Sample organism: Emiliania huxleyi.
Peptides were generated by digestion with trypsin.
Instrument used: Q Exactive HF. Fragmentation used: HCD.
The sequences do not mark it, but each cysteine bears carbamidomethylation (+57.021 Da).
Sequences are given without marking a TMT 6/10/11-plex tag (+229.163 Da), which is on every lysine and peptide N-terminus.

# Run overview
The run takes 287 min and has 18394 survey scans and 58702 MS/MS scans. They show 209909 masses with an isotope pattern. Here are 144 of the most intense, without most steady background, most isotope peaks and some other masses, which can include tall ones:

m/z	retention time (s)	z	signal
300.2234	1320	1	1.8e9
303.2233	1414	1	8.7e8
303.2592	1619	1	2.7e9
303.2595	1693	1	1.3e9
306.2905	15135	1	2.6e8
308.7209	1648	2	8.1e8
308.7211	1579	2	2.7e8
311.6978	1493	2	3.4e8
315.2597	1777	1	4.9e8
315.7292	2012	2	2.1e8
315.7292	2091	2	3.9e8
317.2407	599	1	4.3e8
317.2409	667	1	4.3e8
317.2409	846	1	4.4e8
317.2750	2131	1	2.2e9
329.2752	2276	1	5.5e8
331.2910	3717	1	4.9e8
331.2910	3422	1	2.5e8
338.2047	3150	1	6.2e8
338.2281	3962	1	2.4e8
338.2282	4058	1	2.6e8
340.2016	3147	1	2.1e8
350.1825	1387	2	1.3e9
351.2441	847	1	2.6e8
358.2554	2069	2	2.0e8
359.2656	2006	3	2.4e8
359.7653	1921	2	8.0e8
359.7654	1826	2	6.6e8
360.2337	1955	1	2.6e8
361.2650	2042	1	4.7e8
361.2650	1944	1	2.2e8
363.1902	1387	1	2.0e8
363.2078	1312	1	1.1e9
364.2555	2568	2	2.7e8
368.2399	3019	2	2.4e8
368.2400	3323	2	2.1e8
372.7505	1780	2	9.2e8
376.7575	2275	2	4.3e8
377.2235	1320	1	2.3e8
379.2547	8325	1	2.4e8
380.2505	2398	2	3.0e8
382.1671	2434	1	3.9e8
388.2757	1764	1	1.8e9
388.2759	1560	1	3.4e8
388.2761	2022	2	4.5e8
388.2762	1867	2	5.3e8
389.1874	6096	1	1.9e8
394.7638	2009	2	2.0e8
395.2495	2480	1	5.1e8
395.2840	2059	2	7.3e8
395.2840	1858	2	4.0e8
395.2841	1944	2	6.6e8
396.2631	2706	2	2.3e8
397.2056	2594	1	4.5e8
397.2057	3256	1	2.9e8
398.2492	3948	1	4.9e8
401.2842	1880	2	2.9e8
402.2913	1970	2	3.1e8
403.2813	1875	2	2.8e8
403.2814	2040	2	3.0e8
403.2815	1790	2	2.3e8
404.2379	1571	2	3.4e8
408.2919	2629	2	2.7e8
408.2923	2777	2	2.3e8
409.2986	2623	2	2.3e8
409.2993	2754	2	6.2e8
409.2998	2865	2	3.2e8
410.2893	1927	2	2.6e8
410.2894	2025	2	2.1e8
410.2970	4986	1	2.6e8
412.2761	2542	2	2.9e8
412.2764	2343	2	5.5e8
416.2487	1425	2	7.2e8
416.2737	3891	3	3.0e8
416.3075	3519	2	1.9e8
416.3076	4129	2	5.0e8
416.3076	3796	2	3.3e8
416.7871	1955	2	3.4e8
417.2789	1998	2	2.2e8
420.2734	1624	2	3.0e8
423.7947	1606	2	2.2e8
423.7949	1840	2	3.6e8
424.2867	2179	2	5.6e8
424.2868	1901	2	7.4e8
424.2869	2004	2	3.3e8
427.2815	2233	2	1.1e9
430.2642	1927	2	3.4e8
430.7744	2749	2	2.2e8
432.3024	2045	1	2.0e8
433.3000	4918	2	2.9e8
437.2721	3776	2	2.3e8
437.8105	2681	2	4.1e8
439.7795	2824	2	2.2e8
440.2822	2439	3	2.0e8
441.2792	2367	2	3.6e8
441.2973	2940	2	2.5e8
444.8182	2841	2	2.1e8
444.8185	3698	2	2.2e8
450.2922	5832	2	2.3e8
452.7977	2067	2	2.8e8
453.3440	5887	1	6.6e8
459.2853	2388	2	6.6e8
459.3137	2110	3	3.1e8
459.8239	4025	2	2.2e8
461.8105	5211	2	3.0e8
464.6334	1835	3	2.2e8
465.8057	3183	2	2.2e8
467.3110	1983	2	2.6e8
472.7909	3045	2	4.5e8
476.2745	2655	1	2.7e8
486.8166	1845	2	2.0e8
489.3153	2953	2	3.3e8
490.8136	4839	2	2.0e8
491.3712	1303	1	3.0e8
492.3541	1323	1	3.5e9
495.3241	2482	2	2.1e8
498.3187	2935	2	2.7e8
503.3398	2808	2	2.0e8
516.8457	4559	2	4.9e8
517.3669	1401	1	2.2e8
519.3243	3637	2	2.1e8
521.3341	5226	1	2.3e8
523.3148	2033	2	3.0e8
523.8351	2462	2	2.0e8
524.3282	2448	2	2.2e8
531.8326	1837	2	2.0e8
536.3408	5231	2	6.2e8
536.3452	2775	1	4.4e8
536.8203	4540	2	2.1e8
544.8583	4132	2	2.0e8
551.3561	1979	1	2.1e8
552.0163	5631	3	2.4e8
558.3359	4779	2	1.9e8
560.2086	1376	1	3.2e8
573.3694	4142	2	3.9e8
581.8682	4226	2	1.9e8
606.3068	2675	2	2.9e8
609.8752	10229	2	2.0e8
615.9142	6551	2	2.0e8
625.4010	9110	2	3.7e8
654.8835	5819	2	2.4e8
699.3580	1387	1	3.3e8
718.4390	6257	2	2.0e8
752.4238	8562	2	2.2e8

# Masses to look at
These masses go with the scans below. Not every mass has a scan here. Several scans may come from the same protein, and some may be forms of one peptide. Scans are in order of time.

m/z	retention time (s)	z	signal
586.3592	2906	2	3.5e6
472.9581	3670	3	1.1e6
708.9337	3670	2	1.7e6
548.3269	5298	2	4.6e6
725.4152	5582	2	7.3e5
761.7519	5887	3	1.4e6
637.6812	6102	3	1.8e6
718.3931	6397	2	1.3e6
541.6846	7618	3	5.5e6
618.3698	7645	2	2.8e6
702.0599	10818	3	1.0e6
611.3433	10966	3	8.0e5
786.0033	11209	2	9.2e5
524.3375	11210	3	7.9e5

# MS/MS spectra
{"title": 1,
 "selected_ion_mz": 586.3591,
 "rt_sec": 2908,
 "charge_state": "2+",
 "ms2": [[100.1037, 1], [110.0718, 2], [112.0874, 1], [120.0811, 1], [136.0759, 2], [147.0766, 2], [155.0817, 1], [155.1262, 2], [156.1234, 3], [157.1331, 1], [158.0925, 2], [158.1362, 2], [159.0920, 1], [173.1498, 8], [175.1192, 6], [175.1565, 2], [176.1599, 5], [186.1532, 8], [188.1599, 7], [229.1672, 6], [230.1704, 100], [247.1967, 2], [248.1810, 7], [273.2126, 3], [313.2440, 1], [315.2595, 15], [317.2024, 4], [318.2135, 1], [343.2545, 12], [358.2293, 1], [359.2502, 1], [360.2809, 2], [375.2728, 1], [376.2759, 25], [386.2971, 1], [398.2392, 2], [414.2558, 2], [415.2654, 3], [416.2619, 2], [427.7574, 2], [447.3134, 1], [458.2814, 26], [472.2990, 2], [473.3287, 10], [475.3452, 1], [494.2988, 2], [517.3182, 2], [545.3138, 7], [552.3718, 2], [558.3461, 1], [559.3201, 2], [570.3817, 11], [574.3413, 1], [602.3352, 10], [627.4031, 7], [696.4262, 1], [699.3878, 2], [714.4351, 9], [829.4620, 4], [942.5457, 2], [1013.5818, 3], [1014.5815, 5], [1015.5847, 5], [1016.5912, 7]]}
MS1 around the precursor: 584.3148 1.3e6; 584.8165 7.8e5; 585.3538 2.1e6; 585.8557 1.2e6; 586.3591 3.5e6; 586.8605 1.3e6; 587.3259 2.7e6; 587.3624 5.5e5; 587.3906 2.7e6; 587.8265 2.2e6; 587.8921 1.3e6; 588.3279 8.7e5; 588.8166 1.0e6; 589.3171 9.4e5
Identified fragments: whole tag (230.1704), a1 (315.2595), b1 (343.2545), y1-NH3 (359.2502), y1 (376.2759), b2 (458.2814), y2 (473.3287), a3 (517.3182), b3 (545.3138), y3-H2O (552.3718), y3 (570.3817), a4 (574.3413), b4 (602.3352), y4 (627.4031), y5-H2O (696.4262), b5 (699.3878), y5 (714.4351), y6 (829.4620)
Best candidate: IDSGPPK
P(correct): 0.99
Not ruled out: n/a
Protein: ABC transporter domain-containing protein (EHUX00137_LOCUS9665, A0A7S3RXS0)

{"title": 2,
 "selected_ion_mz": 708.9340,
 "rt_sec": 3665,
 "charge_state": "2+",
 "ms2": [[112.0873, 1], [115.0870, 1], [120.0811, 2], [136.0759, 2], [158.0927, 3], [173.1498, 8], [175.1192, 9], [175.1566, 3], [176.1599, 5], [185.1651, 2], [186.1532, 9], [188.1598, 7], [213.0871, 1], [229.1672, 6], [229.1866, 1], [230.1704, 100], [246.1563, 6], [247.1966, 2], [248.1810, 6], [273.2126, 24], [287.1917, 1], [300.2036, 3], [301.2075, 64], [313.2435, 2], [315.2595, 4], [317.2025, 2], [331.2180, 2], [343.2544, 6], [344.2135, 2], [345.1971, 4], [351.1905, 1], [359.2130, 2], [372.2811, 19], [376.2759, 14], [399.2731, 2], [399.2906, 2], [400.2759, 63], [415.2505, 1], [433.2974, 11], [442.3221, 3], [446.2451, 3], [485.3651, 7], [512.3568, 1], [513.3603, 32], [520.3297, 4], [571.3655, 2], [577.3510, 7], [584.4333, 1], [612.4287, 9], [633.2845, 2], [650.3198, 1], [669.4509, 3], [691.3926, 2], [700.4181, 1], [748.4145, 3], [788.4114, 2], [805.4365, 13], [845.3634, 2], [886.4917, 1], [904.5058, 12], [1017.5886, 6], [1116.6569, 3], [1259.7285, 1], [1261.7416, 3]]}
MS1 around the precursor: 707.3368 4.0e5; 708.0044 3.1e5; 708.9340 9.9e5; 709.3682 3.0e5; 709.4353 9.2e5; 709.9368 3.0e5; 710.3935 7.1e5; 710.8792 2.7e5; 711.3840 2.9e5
Identified fragments: whole tag (230.1704), a1 (273.2126), b1 (301.2075), a2 (372.2811), y1 (376.2759), b2 (400.2759), y2 (433.2974), a3 (485.3651), b3 (513.3603), y3 (520.3297), y4 (577.3510), a4 (584.4333), b4 (612.4287), b5 (669.4509), y5 (691.3926), precursor-NH3^2 (700.4181), y6 (748.4145), y7-NH3 (788.4114), y7 (805.4365), y8-H2O (886.4917), y8 (904.5058), y9 (1017.5886), y10 (1116.6569)
Best candidate: AVIVGGNGSGK
P(correct): 0.99
Not ruled out: n/a
Protein: ABC transporter domain-containing protein (EHUX00137_LOCUS9665, A0A7S3RXS0)

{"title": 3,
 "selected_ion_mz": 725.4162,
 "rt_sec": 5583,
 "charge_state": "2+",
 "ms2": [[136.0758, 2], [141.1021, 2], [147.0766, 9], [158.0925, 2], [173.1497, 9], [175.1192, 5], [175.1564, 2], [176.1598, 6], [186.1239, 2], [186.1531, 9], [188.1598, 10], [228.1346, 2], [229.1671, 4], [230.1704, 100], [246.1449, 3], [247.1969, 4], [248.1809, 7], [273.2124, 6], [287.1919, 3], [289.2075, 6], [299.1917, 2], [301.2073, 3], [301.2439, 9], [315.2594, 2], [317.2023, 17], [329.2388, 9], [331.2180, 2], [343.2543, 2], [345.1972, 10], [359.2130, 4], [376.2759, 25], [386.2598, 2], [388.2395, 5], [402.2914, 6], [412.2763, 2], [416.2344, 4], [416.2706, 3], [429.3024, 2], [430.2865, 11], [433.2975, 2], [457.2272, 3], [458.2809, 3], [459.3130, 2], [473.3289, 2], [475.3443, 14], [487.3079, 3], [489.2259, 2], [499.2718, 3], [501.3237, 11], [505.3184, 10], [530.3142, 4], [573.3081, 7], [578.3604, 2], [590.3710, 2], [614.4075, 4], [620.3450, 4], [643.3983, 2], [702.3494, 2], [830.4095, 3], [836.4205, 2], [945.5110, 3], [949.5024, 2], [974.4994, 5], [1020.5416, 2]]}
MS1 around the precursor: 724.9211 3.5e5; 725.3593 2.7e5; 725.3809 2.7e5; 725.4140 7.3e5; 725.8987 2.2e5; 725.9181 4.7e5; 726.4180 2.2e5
Identified fragments: whole tag (230.1704), a1 (289.2075), b1 (317.2023), y1 (376.2759), a2 (402.2914), b2-H2O (412.2763), b2 (430.2865), a3 (473.3289), y2-H2O (487.3079), b3 (501.3237), y2 (505.3184), b4 (614.4075), y3 (620.3450), y5 (836.4205), b7 (945.5110), y6 (949.5024), y7 (1020.5416)
Best candidate: SIALTDDEK
P(correct): 0.99
Not ruled out: n/a
Protein: ABC transporter domain-containing protein (EHUX00137_LOCUS9665, A0A7S3RXS0)

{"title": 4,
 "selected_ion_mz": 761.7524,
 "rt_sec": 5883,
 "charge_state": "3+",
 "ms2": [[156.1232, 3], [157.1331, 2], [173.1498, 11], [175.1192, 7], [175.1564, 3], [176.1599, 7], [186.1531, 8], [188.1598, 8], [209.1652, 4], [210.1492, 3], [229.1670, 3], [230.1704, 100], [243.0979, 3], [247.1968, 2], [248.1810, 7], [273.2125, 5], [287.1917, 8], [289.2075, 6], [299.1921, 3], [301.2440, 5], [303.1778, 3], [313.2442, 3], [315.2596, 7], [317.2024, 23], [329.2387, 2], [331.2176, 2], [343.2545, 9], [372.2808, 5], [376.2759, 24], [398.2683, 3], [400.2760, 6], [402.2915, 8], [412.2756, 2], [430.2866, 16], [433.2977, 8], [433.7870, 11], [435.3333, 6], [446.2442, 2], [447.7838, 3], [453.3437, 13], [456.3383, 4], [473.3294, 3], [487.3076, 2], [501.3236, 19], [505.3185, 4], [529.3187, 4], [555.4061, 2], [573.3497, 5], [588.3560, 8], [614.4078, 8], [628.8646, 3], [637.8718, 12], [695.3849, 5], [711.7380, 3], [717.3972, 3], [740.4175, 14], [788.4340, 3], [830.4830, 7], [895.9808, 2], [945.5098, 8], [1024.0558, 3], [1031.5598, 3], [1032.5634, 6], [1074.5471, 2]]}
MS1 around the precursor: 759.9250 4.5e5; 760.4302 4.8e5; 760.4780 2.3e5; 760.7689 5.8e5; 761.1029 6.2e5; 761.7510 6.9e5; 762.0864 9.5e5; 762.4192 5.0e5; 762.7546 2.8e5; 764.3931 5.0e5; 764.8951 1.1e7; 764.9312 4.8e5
Against scan 3, this peptide measures about 833.42 Da heavier. Recurring here: scan 3's b1, b2, b3, b4, b7, y1 and y2.
Identified fragments: whole tag (230.1704), a1 (289.2075), b1 (317.2024), y1 (376.2759), a2 (402.2915), b2-H2O (412.2756), b2 (430.2866), a3 (473.3294), y2-H2O (487.3076), b3 (501.3236), y2 (505.3185), y3-CH4SO (588.3560), b4 (614.4078), y4-CH4SO (717.3972), precursor-CH4SO^3 (740.4175), y5-CH4SO (788.4340), b6 (830.4830), b7 (945.5098), b8 (1074.5471)
Best candidate: SIALTDDEKAEM[+15.9949]EK
P(correct): 0.99
Not ruled out: n/a
Protein: ABC transporter domain-containing protein (EHUX00137_LOCUS9665, A0A7S3RXS0)

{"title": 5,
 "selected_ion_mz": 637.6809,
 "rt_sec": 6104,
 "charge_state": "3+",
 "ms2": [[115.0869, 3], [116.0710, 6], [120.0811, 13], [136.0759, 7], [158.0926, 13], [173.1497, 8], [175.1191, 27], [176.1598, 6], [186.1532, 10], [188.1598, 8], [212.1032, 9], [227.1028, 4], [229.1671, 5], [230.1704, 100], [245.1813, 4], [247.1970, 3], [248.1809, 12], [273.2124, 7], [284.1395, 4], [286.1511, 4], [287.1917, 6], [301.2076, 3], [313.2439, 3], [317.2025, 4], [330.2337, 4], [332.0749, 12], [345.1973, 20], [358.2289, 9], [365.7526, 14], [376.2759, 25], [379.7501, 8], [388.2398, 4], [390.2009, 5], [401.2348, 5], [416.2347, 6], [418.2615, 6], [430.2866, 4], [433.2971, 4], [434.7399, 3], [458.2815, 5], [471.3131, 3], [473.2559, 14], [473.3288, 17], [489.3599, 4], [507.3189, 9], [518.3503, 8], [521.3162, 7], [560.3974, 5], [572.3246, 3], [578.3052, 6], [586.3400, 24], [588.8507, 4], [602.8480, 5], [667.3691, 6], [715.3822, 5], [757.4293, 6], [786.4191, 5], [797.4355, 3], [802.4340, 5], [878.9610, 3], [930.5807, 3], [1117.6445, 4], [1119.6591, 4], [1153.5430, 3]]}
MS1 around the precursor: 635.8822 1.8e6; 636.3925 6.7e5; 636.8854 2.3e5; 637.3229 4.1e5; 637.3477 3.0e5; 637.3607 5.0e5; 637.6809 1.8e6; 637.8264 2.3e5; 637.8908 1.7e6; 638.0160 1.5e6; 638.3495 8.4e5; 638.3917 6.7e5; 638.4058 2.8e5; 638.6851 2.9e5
Identified fragments: F immonium (120.0811), Y immonium (136.0759), y1-NH3 (158.0926), y1 (175.1191), whole tag (230.1704), y2-NH3 (286.1511), b1 (287.1917), b3^2 (379.7501), b2 (401.2348), b5^2 (521.3162), y4 (578.3052), b6^2 (602.8480), b7^2 (667.3691), y8 (1153.5430)
Best candidate: GNKPWYEFQQR
P(correct): 0.80
Not ruled out: n/a
Protein: ABC transporter domain-containing protein (EHUX00137_LOCUS9665, A0A7S3RXS0), if the peptide is right

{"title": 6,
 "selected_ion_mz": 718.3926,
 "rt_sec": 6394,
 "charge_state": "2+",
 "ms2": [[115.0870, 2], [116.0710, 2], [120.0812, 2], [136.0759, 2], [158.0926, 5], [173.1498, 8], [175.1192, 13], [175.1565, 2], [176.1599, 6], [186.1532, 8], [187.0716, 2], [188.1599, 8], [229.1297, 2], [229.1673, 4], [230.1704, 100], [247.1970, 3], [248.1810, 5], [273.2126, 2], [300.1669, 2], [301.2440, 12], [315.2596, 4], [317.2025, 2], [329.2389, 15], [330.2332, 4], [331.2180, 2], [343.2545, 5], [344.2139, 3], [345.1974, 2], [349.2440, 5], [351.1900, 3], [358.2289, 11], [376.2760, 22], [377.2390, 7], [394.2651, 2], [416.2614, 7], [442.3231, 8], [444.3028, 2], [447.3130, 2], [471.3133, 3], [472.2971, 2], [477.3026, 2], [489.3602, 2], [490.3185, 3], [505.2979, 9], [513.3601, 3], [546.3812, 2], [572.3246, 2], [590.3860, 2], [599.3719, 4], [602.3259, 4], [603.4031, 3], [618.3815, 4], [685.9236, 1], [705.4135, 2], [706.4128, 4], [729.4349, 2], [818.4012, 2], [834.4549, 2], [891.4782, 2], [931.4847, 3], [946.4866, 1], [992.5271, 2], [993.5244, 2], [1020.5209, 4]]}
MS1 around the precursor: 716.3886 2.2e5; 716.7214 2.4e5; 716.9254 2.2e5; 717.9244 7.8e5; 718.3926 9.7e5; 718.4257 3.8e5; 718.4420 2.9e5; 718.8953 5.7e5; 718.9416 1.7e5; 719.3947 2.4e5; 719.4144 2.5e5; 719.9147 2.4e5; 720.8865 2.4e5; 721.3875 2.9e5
Identified fragments: F immonium (120.0812), y1-NH3 (158.0926), y1 (175.1192), y2-NH3 (229.1297), whole tag (230.1704), y3-NH3 (300.1669), a1 (349.2440), b1 (377.2390), y4 (416.2614), a2 (477.3026), b2 (505.2979), a3 (590.3860), y6 (602.3259), b3 (618.3815), b4 (705.4135), y8 (818.4012), b5 (834.4549), b6 (891.4782), y9 (931.4847), a7 (992.5271), b7 (1020.5209)
Best candidate: FQISEGEVAAR
P(correct): 0.99
Not ruled out: n/a
Protein: Syntaxin 6/10/61 N-terminal domain-containing protein (EHUX00137_LOCUS15015, A0A7S3S6V9)
Likely co-fragmented peptide: VLATDCGIK (2+), giving y1 (376.2760), b2 (442.3231), y2 (489.3602), b3 (513.3601), y3 (546.3812), y4 (706.4128), b5 (729.4349), b7 (946.4866), y7 (993.5244)

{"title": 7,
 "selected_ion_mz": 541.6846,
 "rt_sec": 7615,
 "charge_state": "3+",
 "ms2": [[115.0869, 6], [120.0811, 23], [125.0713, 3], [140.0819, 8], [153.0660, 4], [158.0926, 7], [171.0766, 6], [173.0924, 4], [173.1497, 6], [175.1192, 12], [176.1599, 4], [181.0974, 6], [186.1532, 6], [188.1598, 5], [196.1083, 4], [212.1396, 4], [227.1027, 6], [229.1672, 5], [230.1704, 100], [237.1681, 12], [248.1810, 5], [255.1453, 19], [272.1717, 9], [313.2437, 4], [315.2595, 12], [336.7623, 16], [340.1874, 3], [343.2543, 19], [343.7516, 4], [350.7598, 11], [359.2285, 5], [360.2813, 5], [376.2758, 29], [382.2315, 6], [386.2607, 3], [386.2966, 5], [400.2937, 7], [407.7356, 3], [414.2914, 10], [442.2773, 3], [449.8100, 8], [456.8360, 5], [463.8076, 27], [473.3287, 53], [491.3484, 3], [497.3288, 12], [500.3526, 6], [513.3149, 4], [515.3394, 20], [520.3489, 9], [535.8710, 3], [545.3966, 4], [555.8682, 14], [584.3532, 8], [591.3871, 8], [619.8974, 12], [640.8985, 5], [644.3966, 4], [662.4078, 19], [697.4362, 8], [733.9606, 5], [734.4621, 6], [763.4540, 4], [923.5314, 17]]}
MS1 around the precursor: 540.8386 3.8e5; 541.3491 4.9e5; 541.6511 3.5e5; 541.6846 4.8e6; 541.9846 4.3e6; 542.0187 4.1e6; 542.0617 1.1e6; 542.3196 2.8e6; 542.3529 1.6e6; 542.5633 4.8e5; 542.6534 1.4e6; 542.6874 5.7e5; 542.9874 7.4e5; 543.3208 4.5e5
Identified fragments: y1-NH3 (158.0926), y1 (175.1192), whole tag (230.1704), y2-NH3 (255.1453), y2 (272.1717), a1 (315.2595), int. PEI (340.1874), b1 (343.2543), b2^2 (350.7598), y4 (442.2773), b4^2 (463.8076), y5 (513.3149), b5^2 (520.3489), b6^2 (555.8682), y6 (584.3532), b7^2 (591.3871), b8^2 (619.8974), y10^2 (640.8985), y7 (697.4362), y9 (923.5314)
Best candidate: LKPEIAAGLPR
P(correct): 0.99
Not ruled out: n/a
Protein: ABC transporter domain-containing protein (EHUX00137_LOCUS9665, A0A7S3RXS0)

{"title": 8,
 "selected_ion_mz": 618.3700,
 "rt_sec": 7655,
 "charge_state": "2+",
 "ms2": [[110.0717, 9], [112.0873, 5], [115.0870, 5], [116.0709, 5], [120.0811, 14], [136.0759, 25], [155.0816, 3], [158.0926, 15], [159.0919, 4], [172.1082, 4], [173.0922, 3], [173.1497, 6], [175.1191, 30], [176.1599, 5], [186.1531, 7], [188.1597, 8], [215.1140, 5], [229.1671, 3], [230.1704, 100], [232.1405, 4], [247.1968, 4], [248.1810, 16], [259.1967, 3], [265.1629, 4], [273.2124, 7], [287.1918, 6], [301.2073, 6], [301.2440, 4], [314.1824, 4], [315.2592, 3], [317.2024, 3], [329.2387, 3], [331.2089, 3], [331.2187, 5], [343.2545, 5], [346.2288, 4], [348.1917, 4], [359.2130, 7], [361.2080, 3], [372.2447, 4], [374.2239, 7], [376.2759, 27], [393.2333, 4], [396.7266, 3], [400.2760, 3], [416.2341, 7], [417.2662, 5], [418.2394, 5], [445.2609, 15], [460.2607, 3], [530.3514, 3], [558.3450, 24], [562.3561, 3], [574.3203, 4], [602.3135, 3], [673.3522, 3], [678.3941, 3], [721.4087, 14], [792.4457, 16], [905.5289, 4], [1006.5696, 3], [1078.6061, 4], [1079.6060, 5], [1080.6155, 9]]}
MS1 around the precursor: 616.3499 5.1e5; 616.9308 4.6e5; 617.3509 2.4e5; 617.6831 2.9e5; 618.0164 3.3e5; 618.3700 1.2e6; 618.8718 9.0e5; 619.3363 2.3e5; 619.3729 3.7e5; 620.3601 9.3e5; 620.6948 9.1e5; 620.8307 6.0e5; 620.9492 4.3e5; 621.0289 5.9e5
Identified fragments: R-NH3 immonium (112.0873), Y immonium (136.0759), y1-NH3 (158.0926), y1 (175.1191), y2-NH3 (215.1140), whole tag (230.1704), y2 (232.1405), a1 (259.1967), b1 (287.1918), y3-NH3 (314.1824), y3 (331.2089), a2 (346.2288), int. AIY (348.1917), b2 (374.2239), a3 (417.2662), b3 (445.2609), a4 (530.3514), b4 (558.3450), y6 (678.3941), b5 (721.4087), b6 (792.4457), b7 (905.5289)
Best candidate: GSAIYAIVGR
P(correct): 0.99
Not ruled out: n/a
Protein: ABC transporter domain-containing protein (EHUX00137_LOCUS9665, A0A7S3RXS0)

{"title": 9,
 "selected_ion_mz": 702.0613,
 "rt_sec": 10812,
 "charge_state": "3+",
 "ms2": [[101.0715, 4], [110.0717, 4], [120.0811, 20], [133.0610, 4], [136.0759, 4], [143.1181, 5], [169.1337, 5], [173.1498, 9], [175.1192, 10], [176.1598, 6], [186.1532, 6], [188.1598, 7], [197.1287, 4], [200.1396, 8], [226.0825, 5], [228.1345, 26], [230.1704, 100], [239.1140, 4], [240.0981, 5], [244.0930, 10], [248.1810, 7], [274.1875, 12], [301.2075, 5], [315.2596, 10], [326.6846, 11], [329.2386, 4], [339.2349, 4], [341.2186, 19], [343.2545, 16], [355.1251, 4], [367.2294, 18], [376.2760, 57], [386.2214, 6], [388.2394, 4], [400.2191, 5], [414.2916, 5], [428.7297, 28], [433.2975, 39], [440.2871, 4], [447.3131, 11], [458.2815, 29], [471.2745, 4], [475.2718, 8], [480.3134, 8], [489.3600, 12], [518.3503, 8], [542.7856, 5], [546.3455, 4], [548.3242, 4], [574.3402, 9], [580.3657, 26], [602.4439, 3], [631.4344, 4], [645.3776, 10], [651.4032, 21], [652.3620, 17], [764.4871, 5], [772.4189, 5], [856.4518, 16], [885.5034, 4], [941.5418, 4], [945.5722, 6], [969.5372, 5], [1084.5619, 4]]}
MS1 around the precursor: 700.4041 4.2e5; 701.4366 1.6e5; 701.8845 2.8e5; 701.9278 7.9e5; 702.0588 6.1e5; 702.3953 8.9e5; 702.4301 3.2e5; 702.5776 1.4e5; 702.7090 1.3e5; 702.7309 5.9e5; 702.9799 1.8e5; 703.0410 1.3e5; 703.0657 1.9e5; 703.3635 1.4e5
Identified fragments: Q immonium (101.0715), H immonium (110.0717), F immonium (120.0811), whole tag (230.1704), b4^2 (326.6846), a1 (339.2349), b1 (367.2294), y1 (376.2760), b5^2 (400.2191), b6^2 (428.7297), y2 (433.2975), b2 (480.3134), b8^2 (542.7856), y3 (580.3657), y4 (651.4032), b4 (652.3620), y5 (764.4871), b6 (856.4518), a7 (941.5418), b7 (969.5372), b8 (1084.5619)
Best candidate: HLGDFGIDQQLAFGK
P(correct): 0.99
Not ruled out: n/a
Protein: ABC transporter domain-containing protein (EHUX00137_LOCUS9665, A0A7S3RXS0)

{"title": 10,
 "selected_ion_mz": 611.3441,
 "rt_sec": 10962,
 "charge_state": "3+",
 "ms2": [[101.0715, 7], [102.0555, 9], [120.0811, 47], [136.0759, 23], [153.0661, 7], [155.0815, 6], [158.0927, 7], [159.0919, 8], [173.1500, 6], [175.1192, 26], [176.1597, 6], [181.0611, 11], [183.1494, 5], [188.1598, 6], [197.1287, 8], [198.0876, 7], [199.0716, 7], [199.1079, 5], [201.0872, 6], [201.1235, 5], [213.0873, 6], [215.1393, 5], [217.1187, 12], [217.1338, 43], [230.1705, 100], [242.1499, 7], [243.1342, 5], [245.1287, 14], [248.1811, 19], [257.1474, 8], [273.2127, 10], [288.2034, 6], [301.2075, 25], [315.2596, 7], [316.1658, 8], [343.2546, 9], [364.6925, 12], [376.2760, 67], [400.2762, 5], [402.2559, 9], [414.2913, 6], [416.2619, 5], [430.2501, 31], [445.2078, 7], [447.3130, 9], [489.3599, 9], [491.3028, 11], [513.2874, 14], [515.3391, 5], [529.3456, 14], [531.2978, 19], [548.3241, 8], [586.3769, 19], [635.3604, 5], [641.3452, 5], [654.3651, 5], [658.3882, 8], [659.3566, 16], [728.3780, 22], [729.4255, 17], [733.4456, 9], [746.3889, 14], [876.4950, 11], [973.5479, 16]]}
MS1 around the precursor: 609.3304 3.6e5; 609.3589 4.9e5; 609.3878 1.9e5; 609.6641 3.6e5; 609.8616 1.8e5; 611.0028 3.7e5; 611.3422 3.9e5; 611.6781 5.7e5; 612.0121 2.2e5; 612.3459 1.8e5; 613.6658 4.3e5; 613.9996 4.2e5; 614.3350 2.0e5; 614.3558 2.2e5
Identified fragments: Q immonium (101.0715), E immonium (102.0555), F immonium (120.0811), y1-NH3 (158.0927), y1 (175.1192), whole tag (230.1705), a1 (273.2127), y2 (288.2034), b1 (301.2075), int. PFA (316.1658), a2 (402.2559), y3 (416.2619), b2 (430.2501), int. PFAE (445.2078), b3-H2O (513.2874), y4 (529.3456), b3 (531.2978), b4-H2O (641.3452), y5 (658.3882), b4 (659.3566), b5-H2O (728.3780), y6 (729.4255), b5 (746.3889), y7 (876.4950), y8 (973.5479)
Best candidate: AETQSLPFAEIQLR
P(correct): 0.99
Not ruled out: n/a
Protein: ABC transporter domain-containing protein (EHUX00137_LOCUS9665, A0A7S3RXS0)

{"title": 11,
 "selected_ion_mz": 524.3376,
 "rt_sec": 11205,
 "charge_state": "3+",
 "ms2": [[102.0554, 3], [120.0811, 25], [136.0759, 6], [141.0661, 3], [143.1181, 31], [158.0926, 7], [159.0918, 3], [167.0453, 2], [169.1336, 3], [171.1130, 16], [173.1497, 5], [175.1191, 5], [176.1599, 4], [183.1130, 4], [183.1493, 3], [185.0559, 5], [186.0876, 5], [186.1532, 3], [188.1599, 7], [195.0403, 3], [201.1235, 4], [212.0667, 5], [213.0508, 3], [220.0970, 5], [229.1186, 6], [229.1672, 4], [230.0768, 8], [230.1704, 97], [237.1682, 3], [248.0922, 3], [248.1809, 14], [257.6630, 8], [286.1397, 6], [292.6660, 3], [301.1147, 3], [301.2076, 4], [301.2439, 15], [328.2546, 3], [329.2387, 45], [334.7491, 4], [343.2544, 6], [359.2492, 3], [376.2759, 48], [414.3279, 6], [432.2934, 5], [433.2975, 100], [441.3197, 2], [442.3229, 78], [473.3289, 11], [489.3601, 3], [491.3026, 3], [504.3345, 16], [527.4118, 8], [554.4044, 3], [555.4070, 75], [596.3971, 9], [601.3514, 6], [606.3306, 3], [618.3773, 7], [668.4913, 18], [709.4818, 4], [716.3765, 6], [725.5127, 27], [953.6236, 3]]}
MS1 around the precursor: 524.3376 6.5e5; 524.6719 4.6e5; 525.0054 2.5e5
Identified fragments: int. LG-CO (143.1181), int. NA-CO (158.0926), int. LG (171.1130), int. NA (186.0876), int. LD-CO (201.1235), int. LD (229.1186), int. DN (230.0768), whole tag (230.1704), int. GLD (286.1397), int. DNA (301.1147), a1 (301.2439), b1 (329.2387), y1-NH3 (359.2492), y1 (376.2759), a2 (414.3279), y2 (433.2975), b2 (442.3229), y3 (504.3345), a3 (527.4118), b3 (555.4070), y4-NH3 (601.3514), y4 (618.3773), b4 (668.4913), y5-NH3 (716.3765), b5 (725.5127), b7 (953.6236)
Best candidate: VLILGLDNAGK
P(correct): 0.99
Not ruled out: n/a
Protein: ARL1, ARF-like GTPase (ARL1, R1CCE6)

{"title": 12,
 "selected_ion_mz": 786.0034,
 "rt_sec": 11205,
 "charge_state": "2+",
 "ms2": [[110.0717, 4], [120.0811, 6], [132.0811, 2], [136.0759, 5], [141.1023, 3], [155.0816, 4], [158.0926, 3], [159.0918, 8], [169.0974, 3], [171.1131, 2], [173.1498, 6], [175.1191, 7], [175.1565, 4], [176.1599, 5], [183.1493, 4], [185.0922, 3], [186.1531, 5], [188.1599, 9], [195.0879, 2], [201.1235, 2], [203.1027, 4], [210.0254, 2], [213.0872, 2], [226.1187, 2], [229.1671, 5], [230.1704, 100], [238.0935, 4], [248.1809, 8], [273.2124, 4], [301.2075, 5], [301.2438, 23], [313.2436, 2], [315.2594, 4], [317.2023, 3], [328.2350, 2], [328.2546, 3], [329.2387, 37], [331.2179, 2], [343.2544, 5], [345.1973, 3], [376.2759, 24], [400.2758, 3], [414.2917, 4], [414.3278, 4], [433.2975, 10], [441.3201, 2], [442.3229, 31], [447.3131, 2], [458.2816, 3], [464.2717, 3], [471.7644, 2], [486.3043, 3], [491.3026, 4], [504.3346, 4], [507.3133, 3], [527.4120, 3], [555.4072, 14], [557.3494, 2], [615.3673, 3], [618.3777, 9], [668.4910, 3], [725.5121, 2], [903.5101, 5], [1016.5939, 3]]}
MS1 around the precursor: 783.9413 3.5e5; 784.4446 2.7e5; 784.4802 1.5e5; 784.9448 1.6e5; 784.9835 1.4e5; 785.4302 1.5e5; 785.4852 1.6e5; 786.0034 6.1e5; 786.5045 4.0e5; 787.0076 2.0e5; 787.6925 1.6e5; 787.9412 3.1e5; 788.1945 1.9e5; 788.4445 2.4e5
Same neutral mass as scan 11, at another charge and at about the same time. Recurring here: that scan's b2, b3, b4, b5, y1, y2, y3 and y4.
Identified fragments: whole tag (230.1704), a1 (301.2438), b1 (329.2387), y1 (376.2759), a2 (414.3278), y2 (433.2975), b2 (442.3229), y3 (504.3346), a3 (527.4120), b3 (555.4072), y4 (618.3777), b4 (668.4910), b5 (725.5121), y7 (903.5101), y8 (1016.5939)
Best candidate: VLILGLDNAGK
P(correct): 0.99
Not ruled out: n/a
Protein: ARL1, ARF-like GTPase (ARL1, R1CCE6)

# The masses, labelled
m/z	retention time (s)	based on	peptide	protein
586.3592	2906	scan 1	IDSGPPK	ABC transporter domain-containing protein (A0A7S3RXS0)
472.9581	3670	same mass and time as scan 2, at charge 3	AVIVGGNGSGK	ABC transporter domain-containing protein (A0A7S3RXS0)
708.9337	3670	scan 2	AVIVGGNGSGK	ABC transporter domain-containing protein (A0A7S3RXS0)
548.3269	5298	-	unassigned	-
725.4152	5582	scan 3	SIALTDDEK	ABC transporter domain-containing protein (A0A7S3RXS0)
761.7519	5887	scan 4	SIALTDDEKAEM[+15.9949]EK	ABC transporter domain-containing protein (A0A7S3RXS0)
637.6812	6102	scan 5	GNKPWYEFQQR (uncertain)	ABC transporter domain-containing protein (A0A7S3RXS0), if the peptide is right
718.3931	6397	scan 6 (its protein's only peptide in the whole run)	FQISEGEVAAR	Syntaxin 6/10/61 N-terminal domain-containing protein (A0A7S3S6V9) (rests on one peptide)
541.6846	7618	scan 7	LKPEIAAGLPR	ABC transporter domain-containing protein (A0A7S3RXS0)
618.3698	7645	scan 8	GSAIYAIVGR	ABC transporter domain-containing protein (A0A7S3RXS0)
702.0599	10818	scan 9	HLGDFGIDQQLAFGK	ABC transporter domain-containing protein (A0A7S3RXS0)
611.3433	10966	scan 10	AETQSLPFAEIQLR	ABC transporter domain-containing protein (A0A7S3RXS0)
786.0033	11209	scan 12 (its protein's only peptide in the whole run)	VLILGLDNAGK	ARL1 (rests on one peptide)
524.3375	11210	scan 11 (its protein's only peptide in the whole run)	VLILGLDNAGK	ARL1 (rests on one peptide)

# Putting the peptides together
- Scans 1, 2, 3, 4, 7, 8, 9 and 10: 8 peptides of ABC transporter domain-containing protein (EHUX00137_LOCUS9665, A0A7S3RXS0). These scans cover residues 487-504, 610-620, 688-711, 730-743 and 779-793 of its 810 residues. Scan 5 may belong here too.